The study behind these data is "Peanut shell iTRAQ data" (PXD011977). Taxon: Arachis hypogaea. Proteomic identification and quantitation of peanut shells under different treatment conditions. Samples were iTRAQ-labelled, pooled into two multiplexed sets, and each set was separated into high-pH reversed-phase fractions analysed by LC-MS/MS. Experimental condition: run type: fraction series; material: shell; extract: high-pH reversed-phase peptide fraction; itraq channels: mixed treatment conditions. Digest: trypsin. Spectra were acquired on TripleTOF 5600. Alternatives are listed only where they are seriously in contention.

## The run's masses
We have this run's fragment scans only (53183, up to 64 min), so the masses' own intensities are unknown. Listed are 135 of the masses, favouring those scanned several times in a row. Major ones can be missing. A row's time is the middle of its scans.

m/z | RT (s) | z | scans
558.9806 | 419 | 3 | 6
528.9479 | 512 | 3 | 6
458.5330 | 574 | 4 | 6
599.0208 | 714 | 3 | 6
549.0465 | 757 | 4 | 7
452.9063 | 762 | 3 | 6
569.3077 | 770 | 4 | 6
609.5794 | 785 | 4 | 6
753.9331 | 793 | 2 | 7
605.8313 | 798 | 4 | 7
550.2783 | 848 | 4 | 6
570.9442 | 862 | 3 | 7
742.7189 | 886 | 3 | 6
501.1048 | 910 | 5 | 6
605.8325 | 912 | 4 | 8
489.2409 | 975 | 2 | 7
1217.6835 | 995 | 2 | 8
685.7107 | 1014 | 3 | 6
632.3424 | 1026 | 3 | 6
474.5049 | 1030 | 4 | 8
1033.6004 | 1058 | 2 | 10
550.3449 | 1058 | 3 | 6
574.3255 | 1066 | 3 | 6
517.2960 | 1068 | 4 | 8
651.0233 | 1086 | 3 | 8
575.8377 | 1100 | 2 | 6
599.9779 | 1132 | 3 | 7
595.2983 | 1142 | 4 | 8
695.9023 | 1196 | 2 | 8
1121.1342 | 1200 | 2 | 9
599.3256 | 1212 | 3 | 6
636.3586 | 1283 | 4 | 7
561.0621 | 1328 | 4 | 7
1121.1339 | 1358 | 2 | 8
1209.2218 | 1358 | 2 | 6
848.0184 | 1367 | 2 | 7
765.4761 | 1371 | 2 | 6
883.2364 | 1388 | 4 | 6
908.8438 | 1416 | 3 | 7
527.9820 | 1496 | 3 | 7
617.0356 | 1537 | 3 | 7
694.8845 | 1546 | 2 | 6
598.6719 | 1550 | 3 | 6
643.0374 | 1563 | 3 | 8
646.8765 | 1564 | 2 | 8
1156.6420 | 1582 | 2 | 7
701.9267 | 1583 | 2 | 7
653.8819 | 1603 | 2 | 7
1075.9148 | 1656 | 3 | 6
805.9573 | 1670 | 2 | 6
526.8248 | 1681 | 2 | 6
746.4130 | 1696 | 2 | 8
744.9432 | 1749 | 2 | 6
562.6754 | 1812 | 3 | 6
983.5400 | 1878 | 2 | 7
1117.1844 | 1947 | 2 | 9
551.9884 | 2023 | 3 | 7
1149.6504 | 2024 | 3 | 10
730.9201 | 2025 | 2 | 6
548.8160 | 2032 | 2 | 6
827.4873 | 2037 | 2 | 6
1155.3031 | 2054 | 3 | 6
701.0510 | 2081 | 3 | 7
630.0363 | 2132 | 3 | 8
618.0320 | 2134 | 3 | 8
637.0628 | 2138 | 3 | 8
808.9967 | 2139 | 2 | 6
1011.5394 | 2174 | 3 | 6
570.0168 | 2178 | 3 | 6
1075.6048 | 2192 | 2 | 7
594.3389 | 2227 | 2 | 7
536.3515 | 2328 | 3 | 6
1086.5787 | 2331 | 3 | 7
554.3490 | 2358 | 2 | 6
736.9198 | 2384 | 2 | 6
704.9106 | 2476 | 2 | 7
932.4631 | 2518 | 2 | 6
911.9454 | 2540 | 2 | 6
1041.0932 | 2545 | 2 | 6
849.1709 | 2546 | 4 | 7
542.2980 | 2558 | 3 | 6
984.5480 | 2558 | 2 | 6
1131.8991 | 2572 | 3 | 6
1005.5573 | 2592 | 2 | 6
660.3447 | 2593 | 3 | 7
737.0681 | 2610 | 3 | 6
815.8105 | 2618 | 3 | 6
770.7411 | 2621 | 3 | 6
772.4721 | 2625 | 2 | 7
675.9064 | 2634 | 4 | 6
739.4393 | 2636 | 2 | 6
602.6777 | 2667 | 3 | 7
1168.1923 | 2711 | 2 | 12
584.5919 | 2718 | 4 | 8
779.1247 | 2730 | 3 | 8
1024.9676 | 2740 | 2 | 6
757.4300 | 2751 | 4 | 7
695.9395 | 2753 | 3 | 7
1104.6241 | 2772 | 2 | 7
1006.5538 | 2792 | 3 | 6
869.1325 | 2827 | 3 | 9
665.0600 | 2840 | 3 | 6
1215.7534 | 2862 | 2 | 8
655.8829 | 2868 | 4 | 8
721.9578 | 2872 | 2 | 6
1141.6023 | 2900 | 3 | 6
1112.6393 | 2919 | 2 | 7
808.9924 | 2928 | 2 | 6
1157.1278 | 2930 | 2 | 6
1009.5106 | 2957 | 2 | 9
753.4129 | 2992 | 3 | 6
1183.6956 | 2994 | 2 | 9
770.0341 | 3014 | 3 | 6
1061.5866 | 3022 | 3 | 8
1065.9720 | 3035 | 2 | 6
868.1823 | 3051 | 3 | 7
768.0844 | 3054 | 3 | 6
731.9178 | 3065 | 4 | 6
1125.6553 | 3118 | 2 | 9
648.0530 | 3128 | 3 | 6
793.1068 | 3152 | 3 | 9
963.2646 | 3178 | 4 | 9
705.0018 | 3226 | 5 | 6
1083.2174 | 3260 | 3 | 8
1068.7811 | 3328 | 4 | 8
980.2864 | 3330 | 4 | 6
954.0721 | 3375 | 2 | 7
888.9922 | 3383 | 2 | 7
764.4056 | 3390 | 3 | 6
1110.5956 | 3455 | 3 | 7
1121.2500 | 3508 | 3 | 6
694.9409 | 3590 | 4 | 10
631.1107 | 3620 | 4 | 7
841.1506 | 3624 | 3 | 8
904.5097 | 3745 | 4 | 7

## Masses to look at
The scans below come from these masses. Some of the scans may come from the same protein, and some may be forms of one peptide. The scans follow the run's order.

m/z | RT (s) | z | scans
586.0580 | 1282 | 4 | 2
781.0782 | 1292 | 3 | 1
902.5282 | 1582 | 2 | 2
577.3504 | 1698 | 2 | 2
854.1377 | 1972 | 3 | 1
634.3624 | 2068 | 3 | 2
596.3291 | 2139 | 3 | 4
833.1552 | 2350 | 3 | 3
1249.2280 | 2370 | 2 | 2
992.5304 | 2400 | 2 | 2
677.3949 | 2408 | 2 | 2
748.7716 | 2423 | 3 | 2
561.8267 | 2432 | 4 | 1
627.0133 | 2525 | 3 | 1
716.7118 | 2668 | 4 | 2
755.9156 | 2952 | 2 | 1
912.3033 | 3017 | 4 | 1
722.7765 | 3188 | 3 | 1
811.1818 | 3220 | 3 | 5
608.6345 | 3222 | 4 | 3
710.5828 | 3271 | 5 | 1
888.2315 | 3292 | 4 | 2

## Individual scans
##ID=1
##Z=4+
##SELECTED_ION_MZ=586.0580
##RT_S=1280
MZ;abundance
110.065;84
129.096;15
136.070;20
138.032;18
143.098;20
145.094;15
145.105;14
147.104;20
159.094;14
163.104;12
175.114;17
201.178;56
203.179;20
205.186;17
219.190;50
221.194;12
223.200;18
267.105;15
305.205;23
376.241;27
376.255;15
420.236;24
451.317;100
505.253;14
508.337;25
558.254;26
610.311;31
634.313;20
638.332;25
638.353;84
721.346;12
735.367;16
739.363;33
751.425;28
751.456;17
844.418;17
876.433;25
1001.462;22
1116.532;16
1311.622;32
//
Peptide candidates:
1. (itraq8)-DEWHENLTFEEGVK(itraq8) | 0.90
Fragment assignments: 451.317 y1, 420.236 b1, 735.367 b3, 1001.462 b5, 558.254 b6²⁺, 1311.622 b8-H2O, 159.094 Imm-W

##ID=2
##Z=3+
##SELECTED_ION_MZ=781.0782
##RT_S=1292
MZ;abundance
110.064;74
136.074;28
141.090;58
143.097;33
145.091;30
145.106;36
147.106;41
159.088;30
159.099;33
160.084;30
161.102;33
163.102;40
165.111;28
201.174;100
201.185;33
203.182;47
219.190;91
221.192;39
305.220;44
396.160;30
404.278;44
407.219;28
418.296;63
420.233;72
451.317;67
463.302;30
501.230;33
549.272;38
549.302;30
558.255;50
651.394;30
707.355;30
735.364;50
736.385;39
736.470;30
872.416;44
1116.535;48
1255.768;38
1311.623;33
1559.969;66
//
The same neutral mass as scan 1, in a different charge state and at about the same time. Recurring here: scan 1's b1, b3, b6²⁺ and y1.
Peptide candidates:
1. (itraq8)-DEWHENLTFEEGVK(itraq8) | 0.99
Fragment assignments: 451.317 y1, 420.233 b1, 549.272 b2, 735.364 b3, 872.416 b4, 501.230 b5²⁺, 558.255 b6²⁺, 1311.623 b8-H2O, 707.355 a3, 159.088 Imm-W

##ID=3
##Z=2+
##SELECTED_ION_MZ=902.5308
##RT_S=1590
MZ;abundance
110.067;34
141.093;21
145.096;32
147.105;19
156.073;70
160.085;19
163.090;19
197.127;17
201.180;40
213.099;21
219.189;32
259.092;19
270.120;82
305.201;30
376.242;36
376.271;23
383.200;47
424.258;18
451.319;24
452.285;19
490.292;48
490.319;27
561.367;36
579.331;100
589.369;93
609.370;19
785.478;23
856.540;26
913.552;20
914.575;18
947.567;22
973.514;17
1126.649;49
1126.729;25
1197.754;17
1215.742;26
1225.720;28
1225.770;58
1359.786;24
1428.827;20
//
Peptide candidates:
1. (itraq8)-ANVPVAGVNVPVIGGH | 0.99
Fragment assignments: 213.099 y2, 270.120 y3, 383.200 y4, 579.331 y6, 490.292 b2, 589.369 b3, 785.478 b5, 913.552 b7, 1126.649 b9, 1225.720 b10, 561.367 a3, 197.127 VP internal, 424.258 PVAGV internal

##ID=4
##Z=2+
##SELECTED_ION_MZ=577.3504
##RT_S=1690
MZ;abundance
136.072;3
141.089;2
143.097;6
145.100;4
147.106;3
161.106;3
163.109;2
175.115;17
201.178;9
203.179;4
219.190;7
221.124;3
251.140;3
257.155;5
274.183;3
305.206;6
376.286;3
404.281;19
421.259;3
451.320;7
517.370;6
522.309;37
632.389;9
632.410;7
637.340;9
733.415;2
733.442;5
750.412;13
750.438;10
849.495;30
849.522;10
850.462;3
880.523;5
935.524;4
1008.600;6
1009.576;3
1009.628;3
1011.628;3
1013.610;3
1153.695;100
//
Peptide candidates:
1. (itraq8)-VLDTFVR | 0.99
Fragment assignments: 274.183 y2, 421.259 y3, 522.309 y4, 637.340 y5, 750.412 y6, 404.281 b1, 517.370 b2, 632.389 b3, 733.442 b4, 880.523 b5, 376.286 a1, 1153.695 prec

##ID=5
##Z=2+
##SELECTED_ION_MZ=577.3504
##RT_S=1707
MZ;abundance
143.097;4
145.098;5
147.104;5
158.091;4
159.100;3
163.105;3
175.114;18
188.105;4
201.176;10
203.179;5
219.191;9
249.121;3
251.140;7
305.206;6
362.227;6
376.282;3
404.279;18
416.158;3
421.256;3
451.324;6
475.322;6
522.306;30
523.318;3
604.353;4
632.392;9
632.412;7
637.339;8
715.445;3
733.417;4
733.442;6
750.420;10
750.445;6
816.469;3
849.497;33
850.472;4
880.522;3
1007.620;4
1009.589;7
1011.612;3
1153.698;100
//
The same precursor as scan 4 and at about the same time. Shared peaks include that scan's b1, b3, b4, b5, y3, y4, y5 and y6.
Peptide candidates:
1. (itraq8)-VLDTFVR | 0.99
Fragment assignments: 421.256 y3, 522.306 y4, 637.339 y5, 750.420 y6, 404.279 b1, 632.392 b3, 733.442 b4, 880.522 b5, 158.091 y1-NH3, 376.282 a1, 1153.698 prec

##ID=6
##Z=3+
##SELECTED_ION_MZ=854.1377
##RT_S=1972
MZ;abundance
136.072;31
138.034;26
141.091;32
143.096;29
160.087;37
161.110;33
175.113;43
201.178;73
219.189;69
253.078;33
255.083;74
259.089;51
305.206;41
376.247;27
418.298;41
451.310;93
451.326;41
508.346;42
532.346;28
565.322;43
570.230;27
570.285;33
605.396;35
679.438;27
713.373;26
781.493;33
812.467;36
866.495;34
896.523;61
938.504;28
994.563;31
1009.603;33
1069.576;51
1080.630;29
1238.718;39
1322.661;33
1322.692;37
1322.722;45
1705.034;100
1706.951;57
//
Peptide candidates:
1. (itraq8)-LSLYDIAGTPGVAADVSHVNTR | 0.60
Fragment assignments: 713.373 y6, 1322.692 y13, 418.298 b1, 781.493 b4, 896.523 b5, 1009.603 b6, 1080.630 b7, 1238.718 b9

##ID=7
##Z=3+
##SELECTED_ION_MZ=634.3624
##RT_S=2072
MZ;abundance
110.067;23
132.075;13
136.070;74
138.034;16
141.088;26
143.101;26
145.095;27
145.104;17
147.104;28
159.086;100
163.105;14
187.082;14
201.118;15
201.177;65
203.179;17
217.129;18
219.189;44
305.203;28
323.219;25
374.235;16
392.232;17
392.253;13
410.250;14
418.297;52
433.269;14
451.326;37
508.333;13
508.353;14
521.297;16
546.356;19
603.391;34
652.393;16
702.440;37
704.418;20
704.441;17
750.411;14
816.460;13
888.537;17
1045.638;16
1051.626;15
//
Peptide candidates: none found

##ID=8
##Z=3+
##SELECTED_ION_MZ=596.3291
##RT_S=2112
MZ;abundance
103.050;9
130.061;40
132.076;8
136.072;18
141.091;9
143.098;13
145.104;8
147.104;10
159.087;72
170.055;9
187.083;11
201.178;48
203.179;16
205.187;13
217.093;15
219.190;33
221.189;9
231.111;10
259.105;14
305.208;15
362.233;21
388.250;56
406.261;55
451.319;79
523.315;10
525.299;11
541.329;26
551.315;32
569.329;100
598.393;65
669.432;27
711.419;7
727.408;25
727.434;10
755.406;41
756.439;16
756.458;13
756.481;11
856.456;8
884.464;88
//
Peptide candidates:
1. (itraq8)-TYWEFSAFK(itraq8) | 0.99
Fragment assignments: 451.319 y1, 598.393 y2, 669.432 y3, 756.458 y4, 406.261 b1, 569.329 b2, 755.406 b3, 551.315 b2-H2O, 541.329 a2, 727.408 a3

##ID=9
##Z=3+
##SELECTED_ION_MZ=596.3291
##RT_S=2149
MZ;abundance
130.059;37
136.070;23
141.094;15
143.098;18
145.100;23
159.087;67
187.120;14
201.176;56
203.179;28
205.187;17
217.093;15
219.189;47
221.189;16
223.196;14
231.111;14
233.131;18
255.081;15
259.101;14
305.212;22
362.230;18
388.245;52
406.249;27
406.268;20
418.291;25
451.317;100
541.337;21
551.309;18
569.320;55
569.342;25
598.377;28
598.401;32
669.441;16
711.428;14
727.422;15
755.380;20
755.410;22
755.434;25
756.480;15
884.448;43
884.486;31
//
The same precursor as scan 8. Recurring here: that scan's b1, b2, b3 and y1.
Peptide candidates:
1. (itraq8)-TYWEFSAFK(itraq8) | 0.99
Fragment assignments: 451.317 y1, 598.377 y2, 406.268 b1, 569.320 b2, 755.410 b3, 884.448 b4, 551.309 b2-H2O, 541.337 a2, 727.422 a3, 305.212 tag ion

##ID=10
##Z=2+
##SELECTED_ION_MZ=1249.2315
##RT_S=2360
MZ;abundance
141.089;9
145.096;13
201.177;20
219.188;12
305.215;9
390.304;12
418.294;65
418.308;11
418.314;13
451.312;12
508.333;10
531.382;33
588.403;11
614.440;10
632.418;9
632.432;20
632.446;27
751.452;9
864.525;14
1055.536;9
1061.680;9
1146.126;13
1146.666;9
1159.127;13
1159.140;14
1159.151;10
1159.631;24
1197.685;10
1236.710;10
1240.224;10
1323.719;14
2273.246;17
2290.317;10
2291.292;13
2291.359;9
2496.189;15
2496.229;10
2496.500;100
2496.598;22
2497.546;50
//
Peptide candidates:
1. (itraq8)-ILTPQGFISGSVEINEGK(itraq8) | 0.90
Fragment assignments: 451.312 y1, 508.333 y2, 864.525 y5, 1323.719 y10, 418.294 b1, 531.382 b2, 632.432 b3, 390.304 a1, 1240.224 prec-H2O²⁺, 305.215 tag ion

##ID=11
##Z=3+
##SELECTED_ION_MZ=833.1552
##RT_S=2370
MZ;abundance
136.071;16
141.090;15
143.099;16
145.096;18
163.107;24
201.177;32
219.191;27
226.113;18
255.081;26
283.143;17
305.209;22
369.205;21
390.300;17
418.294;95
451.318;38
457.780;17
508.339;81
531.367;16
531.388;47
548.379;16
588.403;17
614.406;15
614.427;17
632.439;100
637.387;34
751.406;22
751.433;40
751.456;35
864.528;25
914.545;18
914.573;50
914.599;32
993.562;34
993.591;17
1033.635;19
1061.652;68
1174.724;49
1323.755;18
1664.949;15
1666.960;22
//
The same neutral mass as scan 10, at another charge and at about the same time. The peaks in common include that scan's b1, b2, b3, y1, y2 and y5.
Peptide candidates:
1. (itraq8)-ILTPQGFISGSVEINEGK(itraq8) | 0.99
Fragment assignments: 451.318 y1, 508.339 y2, 637.387 y3, 751.433 y4, 864.528 y5, 993.562 y6, 418.294 b1, 531.388 b2, 632.439 b3, 914.573 b6, 1061.652 b7, 1174.724 b8, 614.427 b3-H2O, 390.300 a1, 283.143 PQG internal

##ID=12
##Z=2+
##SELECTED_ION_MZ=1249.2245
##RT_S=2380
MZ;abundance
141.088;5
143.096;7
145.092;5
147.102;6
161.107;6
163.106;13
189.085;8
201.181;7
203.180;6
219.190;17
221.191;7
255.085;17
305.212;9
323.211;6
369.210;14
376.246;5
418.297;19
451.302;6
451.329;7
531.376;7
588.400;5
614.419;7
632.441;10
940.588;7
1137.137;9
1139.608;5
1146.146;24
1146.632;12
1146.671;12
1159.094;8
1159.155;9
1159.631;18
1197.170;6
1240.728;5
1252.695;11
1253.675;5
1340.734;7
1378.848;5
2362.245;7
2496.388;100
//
Peptide candidates:
1. (itraq8)-ILTPQGFISGSVEINEGK(itraq8) | 0.60
Fragment assignments: 418.297 b1, 531.376 b2, 614.419 b3-H2O, 305.212 tag ion

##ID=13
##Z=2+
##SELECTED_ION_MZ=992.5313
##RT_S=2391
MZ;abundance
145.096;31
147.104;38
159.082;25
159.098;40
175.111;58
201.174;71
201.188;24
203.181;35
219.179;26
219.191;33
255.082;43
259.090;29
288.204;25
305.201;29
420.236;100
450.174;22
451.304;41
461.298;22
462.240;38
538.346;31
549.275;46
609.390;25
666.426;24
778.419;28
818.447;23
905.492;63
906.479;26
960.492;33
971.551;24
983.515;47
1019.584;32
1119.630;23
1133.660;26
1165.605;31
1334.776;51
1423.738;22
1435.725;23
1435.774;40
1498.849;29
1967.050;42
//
Peptide candidates:
1. (itraq8)-DETGASLTSWAVWTR | 0.60
Fragment assignments: 462.240 y3, 1435.725 y13, 420.236 b1, 549.275 b2, 960.492 b7-H2O, 983.515 prec-H2O²⁺

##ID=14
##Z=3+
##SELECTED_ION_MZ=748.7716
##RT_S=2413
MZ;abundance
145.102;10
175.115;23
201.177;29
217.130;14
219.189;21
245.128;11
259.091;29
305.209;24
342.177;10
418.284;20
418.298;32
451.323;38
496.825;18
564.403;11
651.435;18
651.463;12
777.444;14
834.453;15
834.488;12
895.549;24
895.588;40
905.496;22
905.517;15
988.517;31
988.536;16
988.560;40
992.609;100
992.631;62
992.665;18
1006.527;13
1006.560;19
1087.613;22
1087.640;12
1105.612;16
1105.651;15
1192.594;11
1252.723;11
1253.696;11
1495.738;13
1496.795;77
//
Peptide candidates:
1. (itraq8)-ITEEGATVFPPFSLK(itraq8) | 0.99
Fragment assignments: 451.323 y1, 564.403 y2, 651.435 y3, 895.549 y5, 992.609 y6, 418.298 b1, 777.444 b4, 834.453 b5, 905.496 b6, 1006.527 b7, 1105.612 b8, 988.517 b7-H2O, 1087.613 b8-H2O

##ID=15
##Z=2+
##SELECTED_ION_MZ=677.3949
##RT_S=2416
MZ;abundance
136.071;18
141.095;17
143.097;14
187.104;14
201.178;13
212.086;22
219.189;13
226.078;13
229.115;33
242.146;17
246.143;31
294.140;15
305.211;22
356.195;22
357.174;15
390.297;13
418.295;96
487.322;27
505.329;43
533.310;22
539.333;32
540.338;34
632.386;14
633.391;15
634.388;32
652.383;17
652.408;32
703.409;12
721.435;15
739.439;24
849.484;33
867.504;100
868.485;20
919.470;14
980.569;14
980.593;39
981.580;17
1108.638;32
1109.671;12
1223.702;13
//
Peptide candidates:
1. (itraq8)-ISFSQLQNI | 0.99
Fragment assignments: 246.143 y2, 418.295 b1, 505.329 b2, 652.408 b3, 739.439 b4, 867.504 b5, 980.569 b6, 1108.638 b7, 229.115 y2-NH3, 356.195 y3-H2O, 357.174 y3-NH3, 487.322 b2-H2O, 634.388 b3-H2O, 849.484 b5-H2O, 390.297 a1

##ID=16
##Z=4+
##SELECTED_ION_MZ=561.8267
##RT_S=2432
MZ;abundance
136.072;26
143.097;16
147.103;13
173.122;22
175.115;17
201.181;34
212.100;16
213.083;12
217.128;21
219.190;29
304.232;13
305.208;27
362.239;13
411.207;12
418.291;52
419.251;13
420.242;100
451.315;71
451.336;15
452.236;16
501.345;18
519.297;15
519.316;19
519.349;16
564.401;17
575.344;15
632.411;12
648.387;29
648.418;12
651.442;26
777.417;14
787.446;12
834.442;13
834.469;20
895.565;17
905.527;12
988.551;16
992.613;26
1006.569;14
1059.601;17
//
The same neutral mass as scan 14, in a different charge state and at about the same time. The peaks in common include that scan's b1, b5, y1, y2, y3, y5 and y6.
Peptide candidates:
1. (itraq8)-ITEEGATVFPPFSLK(itraq8) | 0.99
Fragment assignments: 451.315 y1, 564.401 y2, 651.442 y3, 895.565 y5, 992.613 y6, 418.291 b1, 519.349 b2, 648.387 b3, 777.417 b4, 834.442 b5

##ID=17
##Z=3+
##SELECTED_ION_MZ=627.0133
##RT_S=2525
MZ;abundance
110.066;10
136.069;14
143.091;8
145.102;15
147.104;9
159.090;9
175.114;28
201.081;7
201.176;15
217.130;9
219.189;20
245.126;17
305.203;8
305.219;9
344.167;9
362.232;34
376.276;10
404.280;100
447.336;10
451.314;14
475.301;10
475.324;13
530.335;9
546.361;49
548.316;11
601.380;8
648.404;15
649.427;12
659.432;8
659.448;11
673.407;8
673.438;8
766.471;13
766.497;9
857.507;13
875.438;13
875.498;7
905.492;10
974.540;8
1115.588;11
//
Peptide candidates:
1. (itraq8)-GIALMDVGNETIWR | 0.85
Fragment assignments: 875.438 y7, 362.232 b1, 475.324 b2, 546.361 b3, 659.432 b4, 905.492 b6, 344.167 y2-NH3, 159.090 Imm-W

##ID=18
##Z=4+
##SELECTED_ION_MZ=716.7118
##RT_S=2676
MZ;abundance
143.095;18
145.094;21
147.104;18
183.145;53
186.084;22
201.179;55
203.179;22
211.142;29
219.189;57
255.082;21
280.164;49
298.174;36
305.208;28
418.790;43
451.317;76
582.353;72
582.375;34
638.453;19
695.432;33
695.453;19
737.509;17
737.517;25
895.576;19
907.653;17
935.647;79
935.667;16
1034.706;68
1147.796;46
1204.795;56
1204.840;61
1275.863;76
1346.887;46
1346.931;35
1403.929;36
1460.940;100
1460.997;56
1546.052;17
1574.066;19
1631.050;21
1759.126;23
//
Peptide candidates:
1. (itraq8)-K(itraq8)VVVLGAAGGIGQPLSLLMK(itraq8) | 0.99
Fragment assignments: 451.317 y1, 582.353 y2, 695.453 y3, 895.576 y5, 737.517 b1, 418.790 b2²⁺, 935.647 b3, 1034.706 b4, 1147.796 b5, 1204.840 b6, 1275.863 b7, 1346.887 b8, 1403.929 b9, 1460.940 b10, 1631.050 b12, 1759.126 b13, 907.653 a3, 280.164 PLS-H2O internal, 298.174 PLS internal

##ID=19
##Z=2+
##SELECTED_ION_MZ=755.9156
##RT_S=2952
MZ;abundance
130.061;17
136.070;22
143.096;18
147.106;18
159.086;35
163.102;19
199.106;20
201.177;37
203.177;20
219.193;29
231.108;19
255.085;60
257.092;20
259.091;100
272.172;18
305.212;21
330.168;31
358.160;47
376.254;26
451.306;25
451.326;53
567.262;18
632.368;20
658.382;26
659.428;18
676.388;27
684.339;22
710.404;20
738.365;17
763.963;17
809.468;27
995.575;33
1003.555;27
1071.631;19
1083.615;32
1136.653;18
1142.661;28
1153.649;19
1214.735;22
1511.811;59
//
Peptide candidates:
1. (ac)-TDVASSVVHEVLGR | 0.90
Fragment assignments: 710.404 y6, 809.468 y7, 995.575 y9, 1153.649 y11, 259.091 b2, 358.160 b3, 684.339 b7-H2O, 330.168 a3

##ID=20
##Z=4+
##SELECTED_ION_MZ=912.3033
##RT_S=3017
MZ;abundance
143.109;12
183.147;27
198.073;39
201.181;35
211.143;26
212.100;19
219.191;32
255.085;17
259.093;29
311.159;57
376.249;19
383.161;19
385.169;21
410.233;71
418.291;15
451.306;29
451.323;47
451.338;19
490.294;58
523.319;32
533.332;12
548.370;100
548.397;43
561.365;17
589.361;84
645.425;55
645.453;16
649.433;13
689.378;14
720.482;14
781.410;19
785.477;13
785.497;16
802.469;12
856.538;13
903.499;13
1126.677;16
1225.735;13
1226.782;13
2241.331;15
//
Compared with scan 3, the neutral mass is about 1842.14 Da heavier. Recurring here: scan 3's b2, b3, b5 and b10.
Peptide candidates:
1. (itraq8)-ANVPVAGVNVPVIGGHAGITILPLFSQATPK(itraq8) | 0.90
Fragment assignments: 451.323 y1, 548.370 y2, 376.249 b1, 490.294 b2, 589.361 b3, 785.477 b5, 1225.735 b10, 2241.331 b21, 561.365 a3

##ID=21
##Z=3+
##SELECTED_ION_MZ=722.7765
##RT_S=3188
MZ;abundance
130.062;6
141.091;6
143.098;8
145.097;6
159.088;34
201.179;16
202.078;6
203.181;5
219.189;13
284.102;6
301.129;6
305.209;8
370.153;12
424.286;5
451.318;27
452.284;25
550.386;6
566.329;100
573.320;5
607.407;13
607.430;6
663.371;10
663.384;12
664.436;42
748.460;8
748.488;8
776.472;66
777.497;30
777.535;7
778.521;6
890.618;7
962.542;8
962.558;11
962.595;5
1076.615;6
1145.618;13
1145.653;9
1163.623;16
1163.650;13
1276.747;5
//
Peptide candidates:
1. (itraq8)-FNPLWNSLILGGVK(itraq8) | 0.99
Fragment assignments: 451.318 y1, 550.386 y2, 607.407 y3, 664.436 y4, 452.284 b1, 566.329 b2, 663.371 b3, 776.472 b4, 962.542 b5, 1163.623 b7, 1145.618 b7-H2O, 424.286 a1, 301.129 WN internal

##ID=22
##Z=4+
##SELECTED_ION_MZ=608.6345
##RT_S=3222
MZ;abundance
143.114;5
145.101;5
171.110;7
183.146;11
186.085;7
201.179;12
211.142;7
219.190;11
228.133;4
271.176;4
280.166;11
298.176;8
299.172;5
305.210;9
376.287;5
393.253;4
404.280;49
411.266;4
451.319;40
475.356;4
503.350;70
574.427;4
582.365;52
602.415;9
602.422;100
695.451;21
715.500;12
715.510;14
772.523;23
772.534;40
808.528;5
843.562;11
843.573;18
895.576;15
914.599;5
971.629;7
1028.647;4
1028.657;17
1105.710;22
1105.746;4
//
Compared with scan 18, the neutral mass is about 432.31 Da lighter. Shared peaks include that scan's y1, y2, y3 and y5. Moved by the same mass: that scan's b3 to 503.350 (b2 here), b5 to 715.500 (b4 here), b6 to 772.523 (b5 here), b7 to 843.562 (b6 here), b8 to 914.599 (b7 here).
Peptide candidates:
1. (itraq8)-VVVLGAAGGIGQPLSLLMK(itraq8) | 0.99
Fragment assignments: 451.319 y1, 582.365 y2, 695.451 y3, 808.528 y4, 895.576 y5, 1105.710 y7, 404.280 b1, 503.350 b2, 602.415 b3, 715.500 b4, 772.523 b5, 843.562 b6, 914.599 b7, 971.629 b8, 1028.647 b9, 376.287 a1, 475.356 a2, 574.427 a3, 228.133 GGI internal, 280.166 PLS-H2O internal, 298.176 PLS internal, 299.172 IGQ internal

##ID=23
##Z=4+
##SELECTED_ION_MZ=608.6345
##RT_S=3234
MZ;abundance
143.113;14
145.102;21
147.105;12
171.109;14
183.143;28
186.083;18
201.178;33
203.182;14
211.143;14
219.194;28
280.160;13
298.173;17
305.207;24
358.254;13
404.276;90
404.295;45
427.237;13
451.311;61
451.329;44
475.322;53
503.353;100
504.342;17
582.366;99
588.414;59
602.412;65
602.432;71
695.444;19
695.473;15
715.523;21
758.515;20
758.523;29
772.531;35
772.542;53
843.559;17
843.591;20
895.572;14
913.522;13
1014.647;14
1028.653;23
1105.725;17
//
The same precursor as scan 22 and at about the same time. The peaks in common include that scan's b3, b5, b6, b9, y1, y2, y3 and y5.
Peptide candidates:
1. (itraq8)-VVVLGAAGGIGQPLSLLMK(itraq8) | 0.99
Fragment assignments: 451.311 y1, 582.366 y2, 695.444 y3, 895.572 y5, 404.276 b1, 503.353 b2, 602.412 b3, 772.531 b5, 843.559 b6, 1028.653 b9, 211.143 PL internal

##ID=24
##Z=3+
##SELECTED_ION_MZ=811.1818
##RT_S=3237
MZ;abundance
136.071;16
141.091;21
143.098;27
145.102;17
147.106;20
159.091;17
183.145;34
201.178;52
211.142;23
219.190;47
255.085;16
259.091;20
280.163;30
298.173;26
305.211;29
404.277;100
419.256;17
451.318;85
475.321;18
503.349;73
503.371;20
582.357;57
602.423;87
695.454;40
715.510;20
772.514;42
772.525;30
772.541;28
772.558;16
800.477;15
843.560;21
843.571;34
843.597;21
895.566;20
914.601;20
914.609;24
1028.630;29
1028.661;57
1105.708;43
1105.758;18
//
The same neutral mass as scan 22, in a different charge state and at about the same time. The peaks in common include scan 22's b6, b7, b9, y1, y2, y3, y5 and y7.
Peptide candidates:
1. (itraq8)-VVVLGAAGGIGQPLSLLMK(itraq8) | 0.99
Fragment assignments: 451.318 y1, 582.357 y2, 695.454 y3, 895.566 y5, 1105.708 y7, 404.277 b1, 503.349 b2, 602.423 b3, 715.510 b4, 772.525 b5, 843.560 b6, 914.601 b7, 1028.630 b9, 305.211 tag ion

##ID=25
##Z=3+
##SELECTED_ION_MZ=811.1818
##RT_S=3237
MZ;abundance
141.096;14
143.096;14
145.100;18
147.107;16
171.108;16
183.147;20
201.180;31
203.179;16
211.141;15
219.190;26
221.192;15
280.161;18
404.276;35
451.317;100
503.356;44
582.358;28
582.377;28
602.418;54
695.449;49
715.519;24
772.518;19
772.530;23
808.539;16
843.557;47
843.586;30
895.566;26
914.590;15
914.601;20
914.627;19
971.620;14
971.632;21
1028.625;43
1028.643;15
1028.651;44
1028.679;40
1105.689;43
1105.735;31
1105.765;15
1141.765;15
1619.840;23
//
The same precursor as scan 24 and at about the same time. Shared peaks include that scan's b6, b7, b9, y1, y2, y3, y5 and y7.
Peptide candidates:
1. (itraq8)-VVVLGAAGGIGQPLSLLMK(itraq8) | 0.99
Fragment assignments: 451.317 y1, 582.358 y2, 695.449 y3, 808.539 y4, 895.566 y5, 1105.689 y7, 404.276 b1, 503.356 b2, 602.418 b3, 772.518 b5, 843.557 b6, 914.601 b7, 971.620 b8, 1028.643 b9

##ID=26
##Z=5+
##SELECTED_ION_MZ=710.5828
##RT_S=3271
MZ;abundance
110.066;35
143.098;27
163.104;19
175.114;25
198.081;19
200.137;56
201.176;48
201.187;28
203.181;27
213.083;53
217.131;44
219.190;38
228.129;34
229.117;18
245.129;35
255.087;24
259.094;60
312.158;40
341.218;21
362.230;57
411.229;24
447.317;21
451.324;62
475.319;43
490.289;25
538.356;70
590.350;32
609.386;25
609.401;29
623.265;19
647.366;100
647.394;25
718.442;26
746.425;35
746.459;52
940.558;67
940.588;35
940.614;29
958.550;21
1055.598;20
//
Peptide candidates:
1. (itraq8)-GLNGVPDVVEC(cam)SFVQSNVTELPFFASK(itraq8) | 0.50
Fragment assignments: 451.324 y1, 538.356 y2, 609.386 y3, 362.230 b1, 475.319 b2, 447.317 a2

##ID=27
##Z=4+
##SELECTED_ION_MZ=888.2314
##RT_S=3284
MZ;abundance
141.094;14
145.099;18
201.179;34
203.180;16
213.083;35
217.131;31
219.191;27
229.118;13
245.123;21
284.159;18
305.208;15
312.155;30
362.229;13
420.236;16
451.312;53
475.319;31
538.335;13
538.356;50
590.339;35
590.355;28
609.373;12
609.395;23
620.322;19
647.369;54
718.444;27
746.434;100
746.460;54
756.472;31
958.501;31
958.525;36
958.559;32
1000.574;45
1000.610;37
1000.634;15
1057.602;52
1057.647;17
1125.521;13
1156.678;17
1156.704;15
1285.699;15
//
Peptide candidates:
1. (itraq8)-GLN(deam)GVPDVVEC(cam)SFVQSNVTELPFFASK(itraq8) | 0.90
Fragment assignments: 451.312 y1, 538.356 y2, 609.395 y3, 1000.574 y6, 362.229 b1, 475.319 b2, 590.339 b3, 647.369 b4, 746.434 b5, 958.525 b7, 1057.602 b8, 1285.699 b10, 718.444 a5, 229.118 LN(deam) internal, 312.155 VPD internal

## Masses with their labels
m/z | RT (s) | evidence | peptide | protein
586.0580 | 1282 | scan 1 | (itraq8)-DEWHENLTFEEGVK(itraq8) | a variant or close relative of Proteasome subunit beta (A0A445CNU0)
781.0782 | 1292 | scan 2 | (itraq8)-DEWHENLTFEEGVK(itraq8) | a variant or close relative of Proteasome subunit beta (A0A445CNU0)
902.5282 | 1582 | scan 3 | (itraq8)-ANVPVAGVNVPVIGGH | Malate dehydrogenase (A0A445A3S6)
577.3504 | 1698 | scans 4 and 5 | (itraq8)-VLDTFVR | allantoinase (A0A445BBF5)
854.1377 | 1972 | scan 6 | (itraq8)-LSLYDIAGTPGVAADVSHVNTR (uncertain) | Malate dehydrogenase (A0A445A3S6), if the peptide is right
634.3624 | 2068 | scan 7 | not assigned | -
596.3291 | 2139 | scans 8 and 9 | (itraq8)-TYWEFSAFK(itraq8) | Proteasome subunit beta (A0A445CNU0)
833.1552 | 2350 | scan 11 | (itraq8)-ILTPQGFISGSVEINEGK(itraq8) | allantoinase (A0A445BBF5)
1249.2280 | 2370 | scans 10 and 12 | (itraq8)-ILTPQGFISGSVEINEGK(itraq8) | allantoinase (A0A445BBF5)
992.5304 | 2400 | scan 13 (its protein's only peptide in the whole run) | (itraq8)-DETGASLTSWAVWTR (uncertain) | Acyl-[acyl-carrier-protein] desaturase (Q9SW87), if the peptide is right (rests on one peptide)
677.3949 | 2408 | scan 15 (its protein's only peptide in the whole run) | (itraq8)-ISFSQLQNI | RRM domain-containing protein (A0A445CYI9) (rests on one peptide)
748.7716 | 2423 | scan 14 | (itraq8)-ITEEGATVFPPFSLK(itraq8) | Proteasome subunit beta (A0A445CNU0)
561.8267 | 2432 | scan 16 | (itraq8)-ITEEGATVFPPFSLK(itraq8) | Proteasome subunit beta (A0A445CNU0)
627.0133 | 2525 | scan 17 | (itraq8)-GIALMDVGNETIWR | cysteine--tRNA ligase (A0A444XV50)
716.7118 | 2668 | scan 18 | (itraq8)-K(itraq8)VVVLGAAGGIGQPLSLLMK(itraq8) | Malate dehydrogenase (A0A445A3S6)
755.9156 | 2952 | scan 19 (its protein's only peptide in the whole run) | (ac)-TDVASSVVHEVLGR | ABC transporter domain-containing protein (A0A445BQQ8) (rests on one peptide)
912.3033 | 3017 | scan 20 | (itraq8)-ANVPVAGVNVPVIGGHAGITILPLFSQATPK(itraq8) | Malate dehydrogenase (A0A445A3S6)
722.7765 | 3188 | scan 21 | (itraq8)-FNPLWNSLILGGVK(itraq8) | Proteasome subunit beta (A0A445CNU0)
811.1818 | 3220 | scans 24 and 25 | (itraq8)-VVVLGAAGGIGQPLSLLMK(itraq8) | Malate dehydrogenase (A0A445A3S6)
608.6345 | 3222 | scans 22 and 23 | (itraq8)-VVVLGAAGGIGQPLSLLMK(itraq8) | Malate dehydrogenase (A0A445A3S6)
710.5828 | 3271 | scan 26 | (itraq8)-GLNGVPDVVEC(cam)SFVQSNVTELPFFASK(itraq8) (uncertain) | Malate dehydrogenase (A0A445A3S6), if the peptide is right
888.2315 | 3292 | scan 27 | (itraq8)-GLN(deam)GVPDVVEC(cam)SFVQSNVTELPFFASK(itraq8) | Malate dehydrogenase (A0A445A3S6)

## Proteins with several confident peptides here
- Scans 1, 2, 8, 9, 14, 16 and 21: 4 peptides of Proteasome subunit beta (Ahy_A06g027479, A0A445CNU0) or of its close relatives.
- Scans 3, 18, 20, 22, 23, 24, 25 and 27: 5 peptides of Malate dehydrogenase (Ahy_B03g066347, A0A445A3S6). These scans cover residues 35-54, 194-224 and 274-300 of its 345 residues. Scans 6 and 26 may belong here too.
- Scans 4, 5, 10 and 11: 2 peptides of allantoinase (Ahy_A10g051072, A0A445BBF5). These scans cover residues 63-80 and 489-495 of its 517 residues. Scan 12 may belong here too.